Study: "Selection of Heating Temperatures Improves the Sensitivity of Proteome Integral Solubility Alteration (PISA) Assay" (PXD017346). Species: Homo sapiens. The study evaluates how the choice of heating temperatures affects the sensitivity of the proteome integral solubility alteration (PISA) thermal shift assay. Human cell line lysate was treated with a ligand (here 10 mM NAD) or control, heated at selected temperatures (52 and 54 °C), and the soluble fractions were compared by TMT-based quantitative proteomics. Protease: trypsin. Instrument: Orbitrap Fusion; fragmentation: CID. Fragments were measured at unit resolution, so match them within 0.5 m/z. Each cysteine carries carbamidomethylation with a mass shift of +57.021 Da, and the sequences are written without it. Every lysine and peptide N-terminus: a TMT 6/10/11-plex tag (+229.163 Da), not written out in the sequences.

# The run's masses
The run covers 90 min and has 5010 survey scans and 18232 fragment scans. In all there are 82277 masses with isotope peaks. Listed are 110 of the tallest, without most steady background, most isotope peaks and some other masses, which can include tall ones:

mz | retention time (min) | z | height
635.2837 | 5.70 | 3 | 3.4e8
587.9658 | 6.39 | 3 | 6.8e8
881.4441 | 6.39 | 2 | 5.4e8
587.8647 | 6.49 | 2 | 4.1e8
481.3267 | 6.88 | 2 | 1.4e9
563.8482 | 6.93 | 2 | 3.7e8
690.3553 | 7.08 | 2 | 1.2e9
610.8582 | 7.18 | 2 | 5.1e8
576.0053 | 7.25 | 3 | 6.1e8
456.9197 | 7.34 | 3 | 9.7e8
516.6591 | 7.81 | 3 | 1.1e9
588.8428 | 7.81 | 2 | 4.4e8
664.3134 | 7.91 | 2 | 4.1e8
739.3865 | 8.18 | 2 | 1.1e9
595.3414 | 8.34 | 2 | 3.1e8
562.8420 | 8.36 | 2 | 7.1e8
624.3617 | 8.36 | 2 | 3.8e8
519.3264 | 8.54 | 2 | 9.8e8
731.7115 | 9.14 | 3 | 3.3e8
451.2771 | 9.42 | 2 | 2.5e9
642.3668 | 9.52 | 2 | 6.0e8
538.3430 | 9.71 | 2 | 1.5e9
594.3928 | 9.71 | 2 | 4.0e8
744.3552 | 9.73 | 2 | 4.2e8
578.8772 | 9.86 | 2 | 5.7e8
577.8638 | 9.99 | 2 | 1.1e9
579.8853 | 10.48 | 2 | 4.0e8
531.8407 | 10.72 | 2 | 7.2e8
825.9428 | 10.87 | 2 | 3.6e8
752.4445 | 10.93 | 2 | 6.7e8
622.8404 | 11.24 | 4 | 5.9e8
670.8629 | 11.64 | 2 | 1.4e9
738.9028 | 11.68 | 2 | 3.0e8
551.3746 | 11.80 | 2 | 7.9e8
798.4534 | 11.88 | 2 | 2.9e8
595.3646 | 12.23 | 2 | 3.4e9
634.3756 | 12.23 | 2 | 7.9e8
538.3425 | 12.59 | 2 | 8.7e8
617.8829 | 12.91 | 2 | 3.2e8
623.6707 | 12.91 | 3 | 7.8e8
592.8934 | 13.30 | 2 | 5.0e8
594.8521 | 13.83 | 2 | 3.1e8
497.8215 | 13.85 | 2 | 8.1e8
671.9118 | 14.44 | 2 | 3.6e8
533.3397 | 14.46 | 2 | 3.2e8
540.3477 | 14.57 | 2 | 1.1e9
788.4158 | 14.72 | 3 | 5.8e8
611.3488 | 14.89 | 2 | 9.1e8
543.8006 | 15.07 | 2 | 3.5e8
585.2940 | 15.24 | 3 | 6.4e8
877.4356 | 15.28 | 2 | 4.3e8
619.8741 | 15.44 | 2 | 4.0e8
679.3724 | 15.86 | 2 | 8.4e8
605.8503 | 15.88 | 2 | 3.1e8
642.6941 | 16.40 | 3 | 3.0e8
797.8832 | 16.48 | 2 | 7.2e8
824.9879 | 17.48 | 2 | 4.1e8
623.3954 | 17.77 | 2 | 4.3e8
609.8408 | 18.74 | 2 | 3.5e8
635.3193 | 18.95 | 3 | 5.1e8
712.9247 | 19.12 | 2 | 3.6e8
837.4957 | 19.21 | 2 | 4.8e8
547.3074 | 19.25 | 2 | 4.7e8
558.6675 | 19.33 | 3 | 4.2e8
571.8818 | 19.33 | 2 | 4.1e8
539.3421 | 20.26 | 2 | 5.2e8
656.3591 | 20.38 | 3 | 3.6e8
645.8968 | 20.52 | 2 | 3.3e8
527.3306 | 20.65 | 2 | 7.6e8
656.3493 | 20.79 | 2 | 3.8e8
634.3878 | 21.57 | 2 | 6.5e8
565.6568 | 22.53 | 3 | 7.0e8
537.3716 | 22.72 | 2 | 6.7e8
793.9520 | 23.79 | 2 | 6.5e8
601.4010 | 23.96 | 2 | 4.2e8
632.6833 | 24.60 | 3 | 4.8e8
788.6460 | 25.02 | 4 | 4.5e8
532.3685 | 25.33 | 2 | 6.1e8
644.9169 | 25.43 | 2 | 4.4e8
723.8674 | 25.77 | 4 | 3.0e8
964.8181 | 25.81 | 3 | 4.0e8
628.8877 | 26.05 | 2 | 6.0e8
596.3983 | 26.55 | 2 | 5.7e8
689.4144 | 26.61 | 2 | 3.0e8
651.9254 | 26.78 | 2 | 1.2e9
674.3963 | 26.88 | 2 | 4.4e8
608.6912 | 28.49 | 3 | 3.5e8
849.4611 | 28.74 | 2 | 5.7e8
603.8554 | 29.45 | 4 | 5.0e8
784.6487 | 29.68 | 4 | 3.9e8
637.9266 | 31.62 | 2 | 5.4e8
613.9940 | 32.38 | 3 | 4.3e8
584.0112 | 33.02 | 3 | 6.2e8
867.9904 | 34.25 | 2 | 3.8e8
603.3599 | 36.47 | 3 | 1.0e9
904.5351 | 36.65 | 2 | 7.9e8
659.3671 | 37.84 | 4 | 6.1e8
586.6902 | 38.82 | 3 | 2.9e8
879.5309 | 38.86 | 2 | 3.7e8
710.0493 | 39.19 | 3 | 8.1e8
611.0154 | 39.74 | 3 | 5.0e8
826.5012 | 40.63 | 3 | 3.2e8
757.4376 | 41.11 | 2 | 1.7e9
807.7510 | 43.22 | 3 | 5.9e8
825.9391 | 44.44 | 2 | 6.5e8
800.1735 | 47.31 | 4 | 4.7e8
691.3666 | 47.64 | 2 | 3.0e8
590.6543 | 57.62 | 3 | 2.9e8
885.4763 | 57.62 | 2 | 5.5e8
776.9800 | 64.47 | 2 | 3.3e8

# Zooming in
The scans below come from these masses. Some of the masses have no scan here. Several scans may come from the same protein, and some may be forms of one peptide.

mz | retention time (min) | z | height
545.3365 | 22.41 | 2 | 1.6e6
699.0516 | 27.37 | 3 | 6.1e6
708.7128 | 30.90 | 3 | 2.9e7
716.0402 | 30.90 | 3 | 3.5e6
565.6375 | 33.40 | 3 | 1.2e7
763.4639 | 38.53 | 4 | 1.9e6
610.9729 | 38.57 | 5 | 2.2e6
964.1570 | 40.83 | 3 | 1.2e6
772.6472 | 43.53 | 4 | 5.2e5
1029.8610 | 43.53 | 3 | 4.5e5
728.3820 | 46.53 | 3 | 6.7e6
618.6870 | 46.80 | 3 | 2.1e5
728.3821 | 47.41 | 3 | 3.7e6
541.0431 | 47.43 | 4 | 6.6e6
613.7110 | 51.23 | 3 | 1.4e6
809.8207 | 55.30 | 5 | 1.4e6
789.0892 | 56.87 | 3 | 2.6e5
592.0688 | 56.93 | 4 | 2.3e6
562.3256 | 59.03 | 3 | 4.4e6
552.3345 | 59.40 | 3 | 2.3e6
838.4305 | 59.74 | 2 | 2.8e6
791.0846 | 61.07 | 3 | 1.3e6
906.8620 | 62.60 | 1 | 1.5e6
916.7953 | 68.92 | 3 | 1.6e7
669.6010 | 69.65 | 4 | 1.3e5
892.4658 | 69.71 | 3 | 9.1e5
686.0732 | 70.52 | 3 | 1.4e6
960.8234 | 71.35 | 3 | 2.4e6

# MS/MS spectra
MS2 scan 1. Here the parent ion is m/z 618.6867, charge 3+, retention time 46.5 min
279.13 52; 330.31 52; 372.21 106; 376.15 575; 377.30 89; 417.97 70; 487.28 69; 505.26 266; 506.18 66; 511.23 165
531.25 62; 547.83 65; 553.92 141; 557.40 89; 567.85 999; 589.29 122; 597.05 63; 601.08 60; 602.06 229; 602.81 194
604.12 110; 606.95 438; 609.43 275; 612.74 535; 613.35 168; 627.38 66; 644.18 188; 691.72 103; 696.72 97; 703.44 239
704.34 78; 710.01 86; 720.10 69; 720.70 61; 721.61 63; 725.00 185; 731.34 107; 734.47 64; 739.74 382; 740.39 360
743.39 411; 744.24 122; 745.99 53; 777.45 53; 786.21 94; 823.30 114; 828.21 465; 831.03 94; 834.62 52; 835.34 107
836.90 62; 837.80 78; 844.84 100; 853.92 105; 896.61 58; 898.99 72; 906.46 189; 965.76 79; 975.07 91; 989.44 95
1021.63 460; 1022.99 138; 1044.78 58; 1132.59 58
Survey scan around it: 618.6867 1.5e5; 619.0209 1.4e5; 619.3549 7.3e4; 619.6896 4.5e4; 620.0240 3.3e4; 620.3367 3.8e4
Annotated peaks: a2+ 372.21, y1+ 376.15, y1+ M+1 377.30, y2-H2O+ 487.28, y2+ 505.26, y2+ M+1 506.18, b7++ 511.23, b3+ 531.25, b8++ 567.85, b9-H2O++ 609.43, precursor-H2O+++ 612.74, b11++ 739.74, b5+ 743.39, b5+ M+1 744.24, b6+ 906.46, b7+ 1021.63
Best candidate: GIMLVYDITNEK
Assignment confidence: confident
Other contenders: -

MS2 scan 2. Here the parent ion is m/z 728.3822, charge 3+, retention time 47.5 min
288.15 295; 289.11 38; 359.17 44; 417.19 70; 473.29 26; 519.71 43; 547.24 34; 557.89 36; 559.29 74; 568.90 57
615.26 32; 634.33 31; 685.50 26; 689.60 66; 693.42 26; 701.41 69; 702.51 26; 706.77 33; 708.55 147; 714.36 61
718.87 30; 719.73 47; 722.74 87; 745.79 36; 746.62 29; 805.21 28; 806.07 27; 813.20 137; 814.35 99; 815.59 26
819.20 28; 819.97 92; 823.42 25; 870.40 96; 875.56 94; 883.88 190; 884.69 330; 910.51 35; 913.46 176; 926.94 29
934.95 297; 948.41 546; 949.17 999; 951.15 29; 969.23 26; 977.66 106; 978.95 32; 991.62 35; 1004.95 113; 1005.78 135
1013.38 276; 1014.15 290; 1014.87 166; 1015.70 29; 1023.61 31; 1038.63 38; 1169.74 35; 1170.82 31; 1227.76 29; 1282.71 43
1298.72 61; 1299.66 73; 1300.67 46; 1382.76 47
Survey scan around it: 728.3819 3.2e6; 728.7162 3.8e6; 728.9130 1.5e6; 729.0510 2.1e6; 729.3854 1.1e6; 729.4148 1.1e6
Annotated peaks: -
Best candidate: unassigned

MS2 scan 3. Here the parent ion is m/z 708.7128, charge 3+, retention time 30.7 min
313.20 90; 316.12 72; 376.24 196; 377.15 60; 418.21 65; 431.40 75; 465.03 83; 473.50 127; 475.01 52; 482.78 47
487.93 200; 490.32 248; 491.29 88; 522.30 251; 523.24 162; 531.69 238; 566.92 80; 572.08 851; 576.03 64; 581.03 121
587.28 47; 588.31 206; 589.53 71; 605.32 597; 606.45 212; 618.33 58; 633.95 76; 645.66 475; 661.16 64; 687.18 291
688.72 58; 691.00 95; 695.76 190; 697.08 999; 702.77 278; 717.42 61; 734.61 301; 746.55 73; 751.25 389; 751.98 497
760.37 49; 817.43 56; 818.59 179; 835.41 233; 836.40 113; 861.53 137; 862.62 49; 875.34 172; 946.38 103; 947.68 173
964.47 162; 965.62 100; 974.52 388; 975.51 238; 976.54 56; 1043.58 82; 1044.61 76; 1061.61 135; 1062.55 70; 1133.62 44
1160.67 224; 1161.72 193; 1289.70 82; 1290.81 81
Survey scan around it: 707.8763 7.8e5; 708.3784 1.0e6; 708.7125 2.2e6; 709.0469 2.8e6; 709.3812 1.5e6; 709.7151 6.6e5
Annotated peaks: y1+ 376.24, y5++ 418.21, y6++ 482.78, b6++ 487.93, y2+ 490.32, y2+ M+1 491.29, b7-H2O++ 522.30, y8-H2O++ 566.92, b8-H2O++ 572.08, y8++ 576.03, b8++ 581.03, y3-H2O+ 587.28, y3-NH3+ 588.31, y3+ 605.32, y3+ M+1 606.45, b3+ 618.33, b9++ 645.66, b10++ 695.76, precursor-H2O+++ 702.77, y4-NH3+ 717.42, y4+ 734.61, b4+ 746.55, b11-H2O++ 751.25, b11++ 760.37, y5-H2O+ 817.43, y5+ 835.41, y5+ M+1 836.40, b5+ 861.53, b5+ M+1 862.62, b13++ 875.34, y6-H2O+ 946.38, y6+ 964.47, y6+ M+1 965.62, b6+ 974.52, b6+ M+1 975.51, b7-H2O+ 1043.58, b7+ 1061.61, b7+ M+1 1062.55, y8-NH3+ 1133.62, b8+ 1160.67, b8+ M+1 1161.72, b9+ 1289.70, b9+ M+1 1290.81
Best candidate: FQIQDISVETEDNK
Assignment confidence: confident
Other contenders: -

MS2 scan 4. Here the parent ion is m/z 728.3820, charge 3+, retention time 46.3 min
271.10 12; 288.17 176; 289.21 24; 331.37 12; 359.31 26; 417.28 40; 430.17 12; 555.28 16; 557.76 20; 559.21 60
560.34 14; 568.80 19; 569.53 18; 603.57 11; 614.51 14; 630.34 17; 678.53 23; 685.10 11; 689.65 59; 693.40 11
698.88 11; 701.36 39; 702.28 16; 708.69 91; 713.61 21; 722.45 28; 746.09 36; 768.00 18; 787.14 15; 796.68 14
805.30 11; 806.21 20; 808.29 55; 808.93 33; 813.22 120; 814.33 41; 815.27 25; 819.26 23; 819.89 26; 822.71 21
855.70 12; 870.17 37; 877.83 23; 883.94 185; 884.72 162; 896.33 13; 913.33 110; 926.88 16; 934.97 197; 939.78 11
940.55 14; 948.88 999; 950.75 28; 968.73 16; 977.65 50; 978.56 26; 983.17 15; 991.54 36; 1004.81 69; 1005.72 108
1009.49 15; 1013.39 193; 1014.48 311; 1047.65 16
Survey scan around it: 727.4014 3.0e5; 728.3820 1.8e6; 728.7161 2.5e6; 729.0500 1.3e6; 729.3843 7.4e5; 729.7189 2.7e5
Annotated peaks: -
Best candidate: unknown

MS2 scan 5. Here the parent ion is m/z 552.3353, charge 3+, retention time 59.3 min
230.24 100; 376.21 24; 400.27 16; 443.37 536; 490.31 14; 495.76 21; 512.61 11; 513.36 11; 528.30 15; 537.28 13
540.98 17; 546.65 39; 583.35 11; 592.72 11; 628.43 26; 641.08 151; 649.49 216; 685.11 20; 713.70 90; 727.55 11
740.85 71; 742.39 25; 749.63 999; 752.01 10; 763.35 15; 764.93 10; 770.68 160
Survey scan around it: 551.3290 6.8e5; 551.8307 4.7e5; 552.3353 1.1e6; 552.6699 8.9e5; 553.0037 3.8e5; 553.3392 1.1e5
Annotated peaks: -
Best candidate: unknown

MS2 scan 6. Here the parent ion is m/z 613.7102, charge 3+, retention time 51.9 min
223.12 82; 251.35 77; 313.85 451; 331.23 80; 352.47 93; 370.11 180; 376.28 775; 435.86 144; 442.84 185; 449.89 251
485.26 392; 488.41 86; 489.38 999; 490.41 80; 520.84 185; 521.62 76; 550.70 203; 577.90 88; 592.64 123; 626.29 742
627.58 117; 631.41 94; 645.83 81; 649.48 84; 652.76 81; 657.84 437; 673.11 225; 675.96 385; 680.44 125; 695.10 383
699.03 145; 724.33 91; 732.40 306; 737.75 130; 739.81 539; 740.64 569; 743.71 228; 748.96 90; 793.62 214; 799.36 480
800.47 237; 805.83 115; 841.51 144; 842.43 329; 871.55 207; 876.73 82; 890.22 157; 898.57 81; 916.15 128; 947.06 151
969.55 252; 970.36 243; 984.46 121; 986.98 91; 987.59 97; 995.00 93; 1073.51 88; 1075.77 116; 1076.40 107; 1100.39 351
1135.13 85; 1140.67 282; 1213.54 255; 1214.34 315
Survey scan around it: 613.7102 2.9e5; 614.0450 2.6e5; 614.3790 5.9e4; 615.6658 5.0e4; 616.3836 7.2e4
Annotated peaks: y3++ 313.85, y1+ 376.28, y5++ 435.86, b6++ 449.89, b7++ 485.26, y2+ 489.38, y2+ M+1 490.41, y7++ 520.84, b8++ 550.70, y3+ 626.29, b10++ 675.96, b11++ 732.40, b5+ 799.36, b5+ M+1 800.47, b6+ 898.57, b7+ 969.55, b8+ 1100.39, b9+ 1213.54
Best candidate: VILEDVAMLHIK
Assignment confidence: confident
Other contenders: -

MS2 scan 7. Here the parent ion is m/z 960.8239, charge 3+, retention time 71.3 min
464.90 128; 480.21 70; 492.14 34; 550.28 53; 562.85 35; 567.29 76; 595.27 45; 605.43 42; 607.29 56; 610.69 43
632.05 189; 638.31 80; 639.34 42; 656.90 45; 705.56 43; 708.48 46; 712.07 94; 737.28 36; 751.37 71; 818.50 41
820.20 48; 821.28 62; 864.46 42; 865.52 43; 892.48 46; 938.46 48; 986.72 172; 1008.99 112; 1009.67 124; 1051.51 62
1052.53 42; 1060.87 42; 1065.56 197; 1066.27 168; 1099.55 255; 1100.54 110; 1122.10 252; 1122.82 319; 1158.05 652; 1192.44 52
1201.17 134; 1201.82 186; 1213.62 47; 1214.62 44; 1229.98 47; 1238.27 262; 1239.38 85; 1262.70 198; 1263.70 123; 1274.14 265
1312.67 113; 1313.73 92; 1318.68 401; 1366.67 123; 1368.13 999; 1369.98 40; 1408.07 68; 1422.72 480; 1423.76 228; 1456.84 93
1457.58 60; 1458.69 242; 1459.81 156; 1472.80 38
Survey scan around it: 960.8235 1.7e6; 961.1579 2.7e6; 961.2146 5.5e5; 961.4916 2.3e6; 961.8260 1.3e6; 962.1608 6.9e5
Annotated peaks: y4+ 480.21, y5+ 567.29, b9++ 632.05, y6+ 638.31, y6+ M+1 639.34, b10++ 712.07, y7+ 751.37, b7+ 986.72, b16++ 1008.99, b17++ 1065.56, b8+ 1099.55, b8+ M+1 1100.54, b18++ 1122.10, b19++ 1158.05, b20++ 1201.17, b9+ 1262.70, b9+ M+1 1263.70, b23++ 1368.13, b10+ 1422.72, b10+ M+1 1423.76, y14+ 1458.69, y14+ M+1 1459.81
Best candidate: EGILNDDIYCPPETAVLLASYAVQ
Assignment confidence: fairly confident
Other contenders: -

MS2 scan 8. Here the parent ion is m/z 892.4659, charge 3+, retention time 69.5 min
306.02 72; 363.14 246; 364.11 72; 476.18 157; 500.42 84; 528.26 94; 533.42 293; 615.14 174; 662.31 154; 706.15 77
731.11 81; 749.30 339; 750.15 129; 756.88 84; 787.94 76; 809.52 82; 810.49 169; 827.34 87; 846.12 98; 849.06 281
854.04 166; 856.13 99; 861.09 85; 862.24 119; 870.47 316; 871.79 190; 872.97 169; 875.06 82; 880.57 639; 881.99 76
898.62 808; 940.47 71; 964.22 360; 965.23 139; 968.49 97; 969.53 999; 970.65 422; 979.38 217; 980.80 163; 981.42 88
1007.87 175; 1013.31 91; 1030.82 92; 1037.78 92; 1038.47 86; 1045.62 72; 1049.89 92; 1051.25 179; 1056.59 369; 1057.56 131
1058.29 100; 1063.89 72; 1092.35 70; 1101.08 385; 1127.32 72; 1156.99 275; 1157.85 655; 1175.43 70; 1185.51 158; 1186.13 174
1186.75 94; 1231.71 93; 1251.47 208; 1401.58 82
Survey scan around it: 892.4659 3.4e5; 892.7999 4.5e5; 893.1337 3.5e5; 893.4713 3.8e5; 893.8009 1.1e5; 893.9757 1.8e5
Annotated peaks: y2+ 306.02, y3+ 363.14, y3+ M+1 364.11, y4+ 476.18, y6+ 662.31, y7+ 749.30, y7+ M+1 750.15, y15++ 810.49, b14++ 849.06, y16++ 854.04, b6+ 870.47, b15++ 898.62, b16++ 964.22, b7+ 969.53, b7+ M+1 970.65, y9+ 979.38, b8-H2O+ 1038.47, b8+ 1056.59, b8+ M+1 1057.56, b20++ 1156.99, b21++ 1185.51
Best candidate: LVEEGIVSPSDLDLVMSEGLGMR
Assignment confidence: confident
Other contenders: -

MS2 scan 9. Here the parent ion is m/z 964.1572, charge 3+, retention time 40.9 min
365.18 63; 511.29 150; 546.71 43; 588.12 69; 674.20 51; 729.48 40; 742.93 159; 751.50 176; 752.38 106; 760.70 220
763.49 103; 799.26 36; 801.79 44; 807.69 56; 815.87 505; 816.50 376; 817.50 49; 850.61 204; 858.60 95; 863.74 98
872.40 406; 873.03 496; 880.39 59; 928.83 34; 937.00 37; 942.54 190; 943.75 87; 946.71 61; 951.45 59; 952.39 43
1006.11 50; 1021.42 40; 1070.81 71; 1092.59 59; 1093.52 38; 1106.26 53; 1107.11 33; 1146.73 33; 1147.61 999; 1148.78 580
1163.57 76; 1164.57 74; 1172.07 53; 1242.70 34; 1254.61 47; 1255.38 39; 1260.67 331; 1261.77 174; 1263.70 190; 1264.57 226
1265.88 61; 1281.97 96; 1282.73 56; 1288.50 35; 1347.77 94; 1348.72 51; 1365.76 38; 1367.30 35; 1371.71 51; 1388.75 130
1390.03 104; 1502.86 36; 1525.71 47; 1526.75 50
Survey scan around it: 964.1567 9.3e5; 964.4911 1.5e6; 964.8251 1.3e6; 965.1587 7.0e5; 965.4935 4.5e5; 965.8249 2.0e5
Annotated peaks: b7++ 511.29, b12-H2O++ 742.93, y6+ or b4+ 751.50, y13++ 763.49, b13++ 815.87, b5+ 850.61, b14-H2O++ 863.74, b14++ 872.40, y7+ 880.39, y8+ 951.45, y8+ M+1 952.39, b17++ 1006.11, b8+ 1092.59, b8+ M+1 1093.52, b19++ 1106.26, y10+ 1147.61, y10+ M+1 1148.78, b9+ 1163.57, y11-H2O+ 1242.70, y11+ 1260.67, y11+ M+1 1261.77, b10+ 1264.57, y23++ 1281.97, b11-H2O+ 1347.77, b11+ 1365.76, y12-NH3+ 1371.71, y12+ 1388.75, b12+ 1502.86, y13+ 1525.71, y13+ M+1 1526.75
Best candidate: VMQYVNGAATTHQLPVAEAMLTCR
Assignment confidence: confident
Other contenders: -

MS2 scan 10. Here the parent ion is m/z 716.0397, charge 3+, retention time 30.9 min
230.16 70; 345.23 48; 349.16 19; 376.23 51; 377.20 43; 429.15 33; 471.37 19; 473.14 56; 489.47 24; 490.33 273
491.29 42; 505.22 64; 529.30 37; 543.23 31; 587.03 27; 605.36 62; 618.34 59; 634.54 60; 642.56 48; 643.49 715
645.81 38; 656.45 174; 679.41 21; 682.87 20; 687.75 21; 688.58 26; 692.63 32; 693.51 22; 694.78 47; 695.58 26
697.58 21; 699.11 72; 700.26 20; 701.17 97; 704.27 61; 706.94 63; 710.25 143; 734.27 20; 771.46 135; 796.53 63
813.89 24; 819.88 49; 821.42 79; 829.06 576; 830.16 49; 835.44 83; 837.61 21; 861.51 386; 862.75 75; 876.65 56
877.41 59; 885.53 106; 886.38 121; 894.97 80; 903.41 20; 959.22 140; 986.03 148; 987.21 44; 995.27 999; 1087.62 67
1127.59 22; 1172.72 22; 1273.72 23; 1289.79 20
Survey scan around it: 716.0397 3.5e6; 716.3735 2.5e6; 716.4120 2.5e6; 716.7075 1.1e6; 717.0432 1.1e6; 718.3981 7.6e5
Against scan 3, the neutral mass is about 21.98 Da heavier. Recurring here: that scan's b3+, b5+, y1+, y2+, y3+ and y5+. Shifted by that mass, divided by the ion's charge: that scan's b9++ to 656.45, b10++ to 706.94, b11++ to 771.46, b13++ to 886.38, y8++ to 587.03.
Annotated peaks: y1+ 376.23, y2+ 490.33, y2+ M+1 491.29, b2+ 505.22, y7++ 543.23, y8++ 587.03, y3+ 605.36, b3+ 618.34, y9++ 643.49, b9++ 656.45, y10++ 701.17, b10++ 706.94, precursor-H2O+++ 710.25, b11++ 771.46, b12-H2O++ 819.88, y12++ 821.42, b12++ 829.06, y5+ 835.44, b5+ 861.51, y13++ 885.53, b13++ 886.38
Best candidate: FQIQDISVETEDNK with a sodium ion in place of a proton (+21.982 Da) (unlocalised)
Assignment confidence: fairly confident
Other contenders: -

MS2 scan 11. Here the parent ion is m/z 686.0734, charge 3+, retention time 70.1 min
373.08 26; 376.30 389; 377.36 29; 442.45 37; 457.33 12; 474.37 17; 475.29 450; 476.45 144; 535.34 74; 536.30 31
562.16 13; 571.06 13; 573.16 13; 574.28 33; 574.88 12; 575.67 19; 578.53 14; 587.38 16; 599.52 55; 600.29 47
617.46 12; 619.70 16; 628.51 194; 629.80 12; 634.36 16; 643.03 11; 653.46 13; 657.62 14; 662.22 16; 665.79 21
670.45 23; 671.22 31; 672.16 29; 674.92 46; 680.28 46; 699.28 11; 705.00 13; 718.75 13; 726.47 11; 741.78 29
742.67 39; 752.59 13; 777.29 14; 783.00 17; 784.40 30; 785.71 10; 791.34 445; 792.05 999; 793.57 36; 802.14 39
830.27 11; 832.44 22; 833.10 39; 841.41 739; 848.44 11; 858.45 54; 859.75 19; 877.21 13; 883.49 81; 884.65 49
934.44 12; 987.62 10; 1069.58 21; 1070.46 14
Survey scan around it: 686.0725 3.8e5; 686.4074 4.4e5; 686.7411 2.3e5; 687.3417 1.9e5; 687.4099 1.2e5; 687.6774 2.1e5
Annotated peaks: y1+ 376.30, y1+ M+1 377.36, b7++ 442.45, y2+ 475.29, y2+ M+1 476.45, b8++ 535.34, y3+ 574.28, b10++ 628.51, y4-H2O+ 670.45, b12++ 741.78, b6+ 784.40, b13++ 791.34, b14++ 841.41, y6+ 858.45, b7+ 883.49, b7+ M+1 884.65, b8+ 1069.58, b8+ M+1 1070.46
Best candidate: GPVVAMVWEGLNVVK
Assignment confidence: confident
Other contenders: -

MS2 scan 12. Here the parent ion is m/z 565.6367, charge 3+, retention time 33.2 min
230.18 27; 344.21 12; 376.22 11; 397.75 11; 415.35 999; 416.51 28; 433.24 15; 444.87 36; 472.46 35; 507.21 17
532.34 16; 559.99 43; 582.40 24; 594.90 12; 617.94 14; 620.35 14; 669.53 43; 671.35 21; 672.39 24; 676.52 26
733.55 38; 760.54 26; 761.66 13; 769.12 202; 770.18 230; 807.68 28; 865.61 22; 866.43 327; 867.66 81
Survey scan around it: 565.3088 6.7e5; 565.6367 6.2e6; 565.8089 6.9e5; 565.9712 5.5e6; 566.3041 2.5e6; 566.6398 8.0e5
Annotated peaks: b1+ 344.21, y1+ 376.22, y2-H2O+ 415.35, y2-H2O+ M+1 416.51, y2+ 433.24, b5++ 444.87, b2+ 507.21, y3+ 532.34, b7++ 582.40, b3+ 620.35, y9++ 676.52
Best candidate: NYIMDFQVGK with a sodium ion in place of a proton (+21.982 Da); the site is not settled
Assignment confidence: tentative
Other contenders: -

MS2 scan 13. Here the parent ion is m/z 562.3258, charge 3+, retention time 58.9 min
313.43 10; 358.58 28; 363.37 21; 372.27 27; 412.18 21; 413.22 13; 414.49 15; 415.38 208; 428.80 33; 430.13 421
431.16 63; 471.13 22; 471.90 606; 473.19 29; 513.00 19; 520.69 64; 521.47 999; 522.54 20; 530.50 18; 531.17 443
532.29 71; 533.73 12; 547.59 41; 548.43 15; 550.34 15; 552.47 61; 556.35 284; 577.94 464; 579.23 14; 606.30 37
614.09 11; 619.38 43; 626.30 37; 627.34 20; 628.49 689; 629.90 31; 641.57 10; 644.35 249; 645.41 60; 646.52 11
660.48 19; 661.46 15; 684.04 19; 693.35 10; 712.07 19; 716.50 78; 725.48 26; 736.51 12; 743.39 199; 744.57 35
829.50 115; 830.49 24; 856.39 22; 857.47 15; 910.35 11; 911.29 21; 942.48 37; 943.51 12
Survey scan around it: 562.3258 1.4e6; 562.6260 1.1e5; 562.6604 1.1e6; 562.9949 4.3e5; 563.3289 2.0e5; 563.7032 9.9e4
Annotated peaks: y7++ 372.27, y4-H2O+ 412.18, b6++ 415.38, y8++ 428.80, y4+ 430.13, y4+ M+1 431.16, b7++ 471.90, b8++ 521.47, y5+ 531.17, y5+ M+1 532.29, b9++ 577.94, y6-H2O+ 626.30, y6-H2O+ M+1 627.34, b10++ 628.49, y6+ 644.35, b5+ 716.50, y7+ 743.39, y7+ M+1 744.57, b6+ 829.50, b6+ M+1 830.49, y8+ 856.39, y8+ M+1 857.47, b7+ 942.48, b7+ M+1 943.51
Best candidate: CLAAALIVLTES(-18.01)GR
Assignment confidence: doubtful
Other contenders: CLAAALIVLTE(-18.01)SGR [doubtful]; CLAAALIVLT(-18.01)ESGR [doubtful]
Too few site-determining ions to place the modification firmly.

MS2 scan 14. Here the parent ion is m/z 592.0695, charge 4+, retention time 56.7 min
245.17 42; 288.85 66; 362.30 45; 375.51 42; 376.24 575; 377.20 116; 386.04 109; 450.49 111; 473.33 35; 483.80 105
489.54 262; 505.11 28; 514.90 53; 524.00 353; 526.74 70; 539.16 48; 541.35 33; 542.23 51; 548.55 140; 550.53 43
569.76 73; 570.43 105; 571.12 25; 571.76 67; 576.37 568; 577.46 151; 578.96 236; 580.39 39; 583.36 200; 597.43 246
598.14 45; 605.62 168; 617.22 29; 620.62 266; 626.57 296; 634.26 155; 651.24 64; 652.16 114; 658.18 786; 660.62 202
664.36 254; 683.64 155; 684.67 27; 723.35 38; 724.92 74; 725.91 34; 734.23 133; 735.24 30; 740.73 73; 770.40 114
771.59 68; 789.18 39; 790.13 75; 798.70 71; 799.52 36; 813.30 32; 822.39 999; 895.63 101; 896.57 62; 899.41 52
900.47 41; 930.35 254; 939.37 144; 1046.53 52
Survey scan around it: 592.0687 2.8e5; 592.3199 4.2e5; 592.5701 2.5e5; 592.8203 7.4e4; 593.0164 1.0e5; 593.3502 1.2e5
Annotated peaks: y2++ 245.17, y1+ 376.24, y1+ M+1 377.20, y2+ 489.54, b7++ 524.00, b3+ 542.23, y3+ 576.37, y3+ M+1 577.46, y8++ 578.96, b8++ 605.62, b9++ 634.26, y9++ 660.62, b10++ 683.64, y4+ 723.35, y10++ 734.23, b5+ 770.40, b5+ M+1 771.59, b12++ 822.39, b13++ 895.63, b6+ 899.41, b14++ 939.37, b7+ 1046.53
Best candidate: IAQDLEM(+15.99)YGVNYFSIK
Assignment confidence: confident
Other contenders: -

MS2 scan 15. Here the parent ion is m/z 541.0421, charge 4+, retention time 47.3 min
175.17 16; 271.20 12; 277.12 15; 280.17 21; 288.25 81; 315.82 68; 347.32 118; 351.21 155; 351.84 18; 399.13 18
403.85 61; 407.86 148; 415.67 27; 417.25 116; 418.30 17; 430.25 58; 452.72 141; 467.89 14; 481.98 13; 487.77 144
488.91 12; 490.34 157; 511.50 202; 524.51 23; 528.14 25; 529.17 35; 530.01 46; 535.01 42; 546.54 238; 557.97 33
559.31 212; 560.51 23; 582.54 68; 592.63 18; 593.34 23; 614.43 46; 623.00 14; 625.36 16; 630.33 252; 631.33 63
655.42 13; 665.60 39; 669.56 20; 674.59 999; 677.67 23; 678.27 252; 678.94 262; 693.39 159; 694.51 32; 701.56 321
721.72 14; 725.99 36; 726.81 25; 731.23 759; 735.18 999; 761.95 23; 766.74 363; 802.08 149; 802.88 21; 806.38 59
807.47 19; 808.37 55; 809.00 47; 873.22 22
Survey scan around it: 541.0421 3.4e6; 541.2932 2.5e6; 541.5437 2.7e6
Annotated peaks: y2+ 288.25, y5++ 347.32, b5++ 351.21, y6++ 403.85, b6++ 407.86, y3+ 417.25, y3+ M+1 418.30, b2+ 430.25, y11+++ 487.77, y12+++ 511.50, y8++ 524.51, b8++ 557.97, b3+ 559.31, b3+ M+1 560.51, b9++ 614.43, b4+ 630.33, b4+ M+1 631.33, y10++ 674.59, b10++ 678.27, y5+ 693.39, y5+ M+1 694.51, b5+ 701.56, y11++ 731.23, b11++ 735.18, y12++ 766.74, y13++ 802.08, y6+ 806.38, y6+ M+1 807.47, b12++ 808.37, b13++ 873.22
Best candidate: EAEAAIYHLQLFEELR
Assignment confidence: confident
Other contenders: -

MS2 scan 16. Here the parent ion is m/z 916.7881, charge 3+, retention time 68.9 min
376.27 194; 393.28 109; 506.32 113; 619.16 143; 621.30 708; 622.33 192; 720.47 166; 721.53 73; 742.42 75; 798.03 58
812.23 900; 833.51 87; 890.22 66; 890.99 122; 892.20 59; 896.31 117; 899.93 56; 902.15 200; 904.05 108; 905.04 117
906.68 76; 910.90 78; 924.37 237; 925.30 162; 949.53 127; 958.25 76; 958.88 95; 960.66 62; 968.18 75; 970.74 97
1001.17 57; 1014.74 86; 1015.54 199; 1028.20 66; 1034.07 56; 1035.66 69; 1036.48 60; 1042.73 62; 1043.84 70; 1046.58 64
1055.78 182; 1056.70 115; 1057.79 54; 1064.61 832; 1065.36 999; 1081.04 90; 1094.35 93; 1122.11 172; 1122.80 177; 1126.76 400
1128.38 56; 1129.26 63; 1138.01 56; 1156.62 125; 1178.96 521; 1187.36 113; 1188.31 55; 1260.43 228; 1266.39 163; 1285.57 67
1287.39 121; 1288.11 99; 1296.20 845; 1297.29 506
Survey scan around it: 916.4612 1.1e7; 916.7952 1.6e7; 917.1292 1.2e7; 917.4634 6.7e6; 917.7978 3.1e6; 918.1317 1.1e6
Annotated peaks: -
Best candidate: unassigned

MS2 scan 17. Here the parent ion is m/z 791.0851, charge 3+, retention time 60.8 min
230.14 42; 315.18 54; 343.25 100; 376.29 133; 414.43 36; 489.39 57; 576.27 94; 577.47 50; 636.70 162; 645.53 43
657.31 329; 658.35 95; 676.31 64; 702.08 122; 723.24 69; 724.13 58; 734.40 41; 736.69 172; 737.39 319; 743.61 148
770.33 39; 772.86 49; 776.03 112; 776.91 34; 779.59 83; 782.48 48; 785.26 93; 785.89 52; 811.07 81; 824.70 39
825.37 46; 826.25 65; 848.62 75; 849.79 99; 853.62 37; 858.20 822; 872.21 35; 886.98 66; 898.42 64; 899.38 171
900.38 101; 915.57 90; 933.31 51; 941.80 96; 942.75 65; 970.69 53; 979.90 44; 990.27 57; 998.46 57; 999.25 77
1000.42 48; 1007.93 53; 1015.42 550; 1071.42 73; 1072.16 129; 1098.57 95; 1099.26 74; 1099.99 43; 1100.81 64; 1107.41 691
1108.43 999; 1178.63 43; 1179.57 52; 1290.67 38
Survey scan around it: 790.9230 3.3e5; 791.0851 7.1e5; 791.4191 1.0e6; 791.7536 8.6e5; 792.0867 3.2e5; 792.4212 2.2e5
Annotated peaks: -
Best candidate: no confident match

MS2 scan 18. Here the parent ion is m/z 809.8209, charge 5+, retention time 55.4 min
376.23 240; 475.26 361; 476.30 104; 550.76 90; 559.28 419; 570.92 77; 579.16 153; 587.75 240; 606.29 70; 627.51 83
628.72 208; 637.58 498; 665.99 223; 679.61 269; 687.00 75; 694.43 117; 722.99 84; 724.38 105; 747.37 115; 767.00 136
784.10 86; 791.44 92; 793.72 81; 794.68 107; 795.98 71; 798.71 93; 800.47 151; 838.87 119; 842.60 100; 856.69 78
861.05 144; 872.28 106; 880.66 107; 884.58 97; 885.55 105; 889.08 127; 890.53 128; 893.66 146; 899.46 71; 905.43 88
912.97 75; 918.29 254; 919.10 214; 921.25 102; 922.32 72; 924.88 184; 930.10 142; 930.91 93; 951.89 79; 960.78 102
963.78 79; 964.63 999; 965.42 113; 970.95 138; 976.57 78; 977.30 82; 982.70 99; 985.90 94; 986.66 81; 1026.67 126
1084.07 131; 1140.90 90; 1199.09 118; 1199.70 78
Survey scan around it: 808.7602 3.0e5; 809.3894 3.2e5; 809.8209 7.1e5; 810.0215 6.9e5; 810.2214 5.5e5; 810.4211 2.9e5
Annotated peaks: y1+ 376.23, y2+ 475.26, y2+ M+1 476.30, b9++ 559.28, y3+ 606.29, b11++ 637.58, y11++ 679.61, y12++ 722.99, b7+ 872.28, y16++ 930.10, b19++ 985.90
Best candidate: SGSSPNLNMGVGGPGQVMASQAQQSSPGLGLINSMVK as its M+1 isotope
Assignment confidence: tentative
Other contenders: -

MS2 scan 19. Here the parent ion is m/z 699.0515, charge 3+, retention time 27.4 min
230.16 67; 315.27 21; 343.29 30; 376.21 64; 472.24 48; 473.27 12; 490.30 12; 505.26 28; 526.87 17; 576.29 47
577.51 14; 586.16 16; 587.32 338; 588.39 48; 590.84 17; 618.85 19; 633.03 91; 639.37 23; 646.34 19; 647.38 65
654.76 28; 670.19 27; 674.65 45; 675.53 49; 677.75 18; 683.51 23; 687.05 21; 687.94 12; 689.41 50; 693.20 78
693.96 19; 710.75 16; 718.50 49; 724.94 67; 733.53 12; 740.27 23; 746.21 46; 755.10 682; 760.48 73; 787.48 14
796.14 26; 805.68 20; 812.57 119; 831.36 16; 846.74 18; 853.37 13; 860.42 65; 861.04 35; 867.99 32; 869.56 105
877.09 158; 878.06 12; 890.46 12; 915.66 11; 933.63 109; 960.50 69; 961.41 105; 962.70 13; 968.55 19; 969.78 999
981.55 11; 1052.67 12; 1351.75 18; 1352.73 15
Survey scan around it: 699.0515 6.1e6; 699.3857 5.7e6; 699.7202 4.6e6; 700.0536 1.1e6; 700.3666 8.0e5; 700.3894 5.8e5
Annotated peaks: -
Best candidate: unidentified

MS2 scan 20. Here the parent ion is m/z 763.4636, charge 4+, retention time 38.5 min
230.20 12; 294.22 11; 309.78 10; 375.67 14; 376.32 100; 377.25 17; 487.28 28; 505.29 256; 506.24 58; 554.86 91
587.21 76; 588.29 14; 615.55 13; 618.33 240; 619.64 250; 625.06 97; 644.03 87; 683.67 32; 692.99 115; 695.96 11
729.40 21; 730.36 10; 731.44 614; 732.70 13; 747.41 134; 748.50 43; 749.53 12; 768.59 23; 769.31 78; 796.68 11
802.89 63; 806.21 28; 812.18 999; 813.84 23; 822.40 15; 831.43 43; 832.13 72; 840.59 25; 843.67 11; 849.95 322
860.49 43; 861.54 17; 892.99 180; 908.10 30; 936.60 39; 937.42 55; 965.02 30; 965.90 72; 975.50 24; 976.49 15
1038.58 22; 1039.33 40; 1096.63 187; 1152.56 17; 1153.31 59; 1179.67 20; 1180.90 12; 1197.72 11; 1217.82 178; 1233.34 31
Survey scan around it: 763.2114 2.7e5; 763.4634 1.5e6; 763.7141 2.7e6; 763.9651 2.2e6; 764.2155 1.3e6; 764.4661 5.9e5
Annotated peaks: y1+ 376.32, y1+ M+1 377.25, y2-H2O+ 487.28, y2+ 505.29, y2+ M+1 506.24, b9+++ 554.86, y3+ 618.33, b5++ 619.64, b11+++ 625.06, b12+++ 644.03, b13+++ 692.99, y4-H2O+ 729.40, y4-H2O+ M+1 730.36, b14+++ 731.44, y4+ 747.41, y4+ M+1 748.50, b16+++ 812.18, b9++ 831.43, y13-H2O++ or b17+++ 849.95, y5+ 860.49, y5+ M+1 861.54, b11++ 936.60, b12++ 965.02, y6+ 975.50, y6+ M+1 976.49, b13++ 1038.58, b14++ 1096.63
Best candidate: KPPVKPPTEPIGFDLEIEK
Assignment confidence: confident
Other contenders: -

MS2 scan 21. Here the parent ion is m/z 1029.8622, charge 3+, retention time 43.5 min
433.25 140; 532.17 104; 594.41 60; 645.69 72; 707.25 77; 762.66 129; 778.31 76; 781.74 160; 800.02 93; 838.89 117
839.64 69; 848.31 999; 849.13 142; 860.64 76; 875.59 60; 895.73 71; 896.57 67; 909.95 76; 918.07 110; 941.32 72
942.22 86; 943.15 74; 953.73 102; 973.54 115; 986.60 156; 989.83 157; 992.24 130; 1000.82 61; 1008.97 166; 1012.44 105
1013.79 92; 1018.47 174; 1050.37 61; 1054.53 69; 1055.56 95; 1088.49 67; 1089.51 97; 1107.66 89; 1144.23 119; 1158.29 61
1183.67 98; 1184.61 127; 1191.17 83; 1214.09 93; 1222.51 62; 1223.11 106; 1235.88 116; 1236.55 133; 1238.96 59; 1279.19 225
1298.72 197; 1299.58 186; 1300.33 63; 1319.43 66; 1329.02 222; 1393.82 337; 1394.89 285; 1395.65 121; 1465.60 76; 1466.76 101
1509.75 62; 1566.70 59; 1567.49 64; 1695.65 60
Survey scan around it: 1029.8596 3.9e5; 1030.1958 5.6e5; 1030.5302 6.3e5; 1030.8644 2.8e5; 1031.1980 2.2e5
Annotated peaks: y2+ 433.25, b3+ 594.41, y4+ 645.69, b5+ 778.31, b13-H2O++ 838.89, b13++ 848.31, y6+ 875.59, y15++ 895.73, b15-H2O++ 918.07, y7+ 989.83, b16++ 1000.82, b17++ 1050.37, b7+ 1054.53, b8+ 1183.67, y20++ 1191.17, b20++ 1222.51, y9+ 1235.88, b9+ 1298.72, b9+ M+1 1299.58, b22-H2O++ 1319.43, y11+ 1393.82, y11+ M+1 1394.89
Best candidate: NSYIAYIEDHSGN(+0.98)GTFVNTELVGK
Assignment confidence: fairly confident
Other contenders: -

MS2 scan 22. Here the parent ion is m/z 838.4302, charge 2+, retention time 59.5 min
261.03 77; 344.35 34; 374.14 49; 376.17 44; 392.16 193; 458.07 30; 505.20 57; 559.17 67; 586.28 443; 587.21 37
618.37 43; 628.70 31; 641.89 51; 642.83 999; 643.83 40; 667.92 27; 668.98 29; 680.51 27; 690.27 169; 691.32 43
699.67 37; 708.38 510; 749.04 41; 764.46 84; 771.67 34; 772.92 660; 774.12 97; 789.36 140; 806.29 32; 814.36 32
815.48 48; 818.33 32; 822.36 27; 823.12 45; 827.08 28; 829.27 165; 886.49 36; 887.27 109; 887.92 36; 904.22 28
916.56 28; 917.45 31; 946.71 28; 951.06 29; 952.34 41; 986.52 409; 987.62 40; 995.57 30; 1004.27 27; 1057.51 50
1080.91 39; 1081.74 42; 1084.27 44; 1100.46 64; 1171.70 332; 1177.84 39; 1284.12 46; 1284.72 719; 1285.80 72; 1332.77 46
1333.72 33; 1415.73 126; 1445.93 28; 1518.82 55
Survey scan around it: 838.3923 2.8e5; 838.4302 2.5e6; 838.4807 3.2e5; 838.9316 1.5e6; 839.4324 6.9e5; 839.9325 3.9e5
Annotated peaks: y2+ 261.03, b1+ 344.35, y3-H2O+ 374.14, y3+ 392.16, b2+ 458.07, y4+ 505.20, y6+ 690.27, y6+ M+1 691.32, y7+ 789.36, precursor-H2O++ 829.27, b6+ 887.27, b7+ 986.52, b7+ M+1 987.62, b8+ 1100.46, b9+ 1171.70, b10+ 1284.72, b10+ M+1 1285.80, y12+ 1332.77, y12+ M+1 1333.72, b11+ 1415.73
Best candidate: NNSNDIVNAIMEL
Assignment confidence: confident
Other contenders: -

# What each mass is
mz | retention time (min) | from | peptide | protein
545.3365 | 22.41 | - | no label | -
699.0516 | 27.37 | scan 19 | no label | -
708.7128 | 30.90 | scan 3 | FQIQDISVETEDNK | SPTBN1 (or a close relative)
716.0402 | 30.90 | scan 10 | FQIQDISVETEDNK with a sodium ion in place of a proton (+21.982 Da); the site is not settled | SPTBN1 (or a close relative)
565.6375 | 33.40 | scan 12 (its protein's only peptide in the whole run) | NYIMDFQVGK + a sodium ion in place of a proton (+21.982 Da) (site open) (only a guess) | RBP1, if the peptide is right (rests on one peptide)
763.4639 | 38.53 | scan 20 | KPPVKPPTEPIGFDLEIEK | TPX2
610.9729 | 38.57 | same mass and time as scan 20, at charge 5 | KPPVKPPTEPIGFDLEIEK | TPX2
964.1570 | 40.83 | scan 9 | VMQYVNGAATTHQLPVAEAMLTCR | PACS1
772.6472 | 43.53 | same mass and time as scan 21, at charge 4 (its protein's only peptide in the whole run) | NSYIAYIEDHSGN(+0.98)GTFVNTELVGK | CHEK2 (rests on one peptide)
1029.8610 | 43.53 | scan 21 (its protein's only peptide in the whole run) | NSYIAYIEDHSGN(+0.98)GTFVNTELVGK | CHEK2 (rests on one peptide)
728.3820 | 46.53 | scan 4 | no label | -
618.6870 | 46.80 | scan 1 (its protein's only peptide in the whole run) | GIMLVYDITNEK | RAB8A (or a close relative) (rests on one peptide)
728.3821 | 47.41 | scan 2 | no label | -
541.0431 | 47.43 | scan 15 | EAEAAIYHLQLFEELR | PKM
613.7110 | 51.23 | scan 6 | VILEDVAMLHIK | EPRS1
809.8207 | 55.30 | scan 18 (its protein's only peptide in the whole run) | SGSSPNLNMGVGGPGQVMASQAQQSSPGLGLINSMVK as its M+1 isotope (uncertain) | EP300, if the peptide is right (rests on one peptide)
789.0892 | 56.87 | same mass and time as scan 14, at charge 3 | IAQDLEM(+15.99)YGVNYFSIK | MSN
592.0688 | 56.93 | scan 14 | IAQDLEM(+15.99)YGVNYFSIK | MSN
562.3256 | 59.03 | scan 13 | CLAAALIVLTES(-18.01)GR (site uncertain) | a variant or close relative of PKM
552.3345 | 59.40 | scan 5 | no label | -
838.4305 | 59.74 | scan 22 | NNSNDIVNAIMEL | NACA (or a close relative)
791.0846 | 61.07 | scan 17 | no label | -
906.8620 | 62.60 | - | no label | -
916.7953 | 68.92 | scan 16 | no label | -
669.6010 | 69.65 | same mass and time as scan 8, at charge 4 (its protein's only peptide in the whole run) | LVEEGIVSPSDLDLVMSEGLGMR | CRYL1 (rests on one peptide)
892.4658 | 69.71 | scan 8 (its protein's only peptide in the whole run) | LVEEGIVSPSDLDLVMSEGLGMR | CRYL1 (rests on one peptide)
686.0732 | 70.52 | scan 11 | GPVVAMVWEGLNVVK | NME1 (or a close relative)
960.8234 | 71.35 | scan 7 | EGILNDDIYCPPETAVLLASYAVQ | MSN

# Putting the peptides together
- Scans 7 and 14: 2 peptides of Moesin (MSN, P26038). These scans cover residues 108-131 and 194-209 of its 577 residues.
- Scans 13 and 15: 2 peptides of Pyruvate kinase PKM (PKM, P14618) or of its close relatives.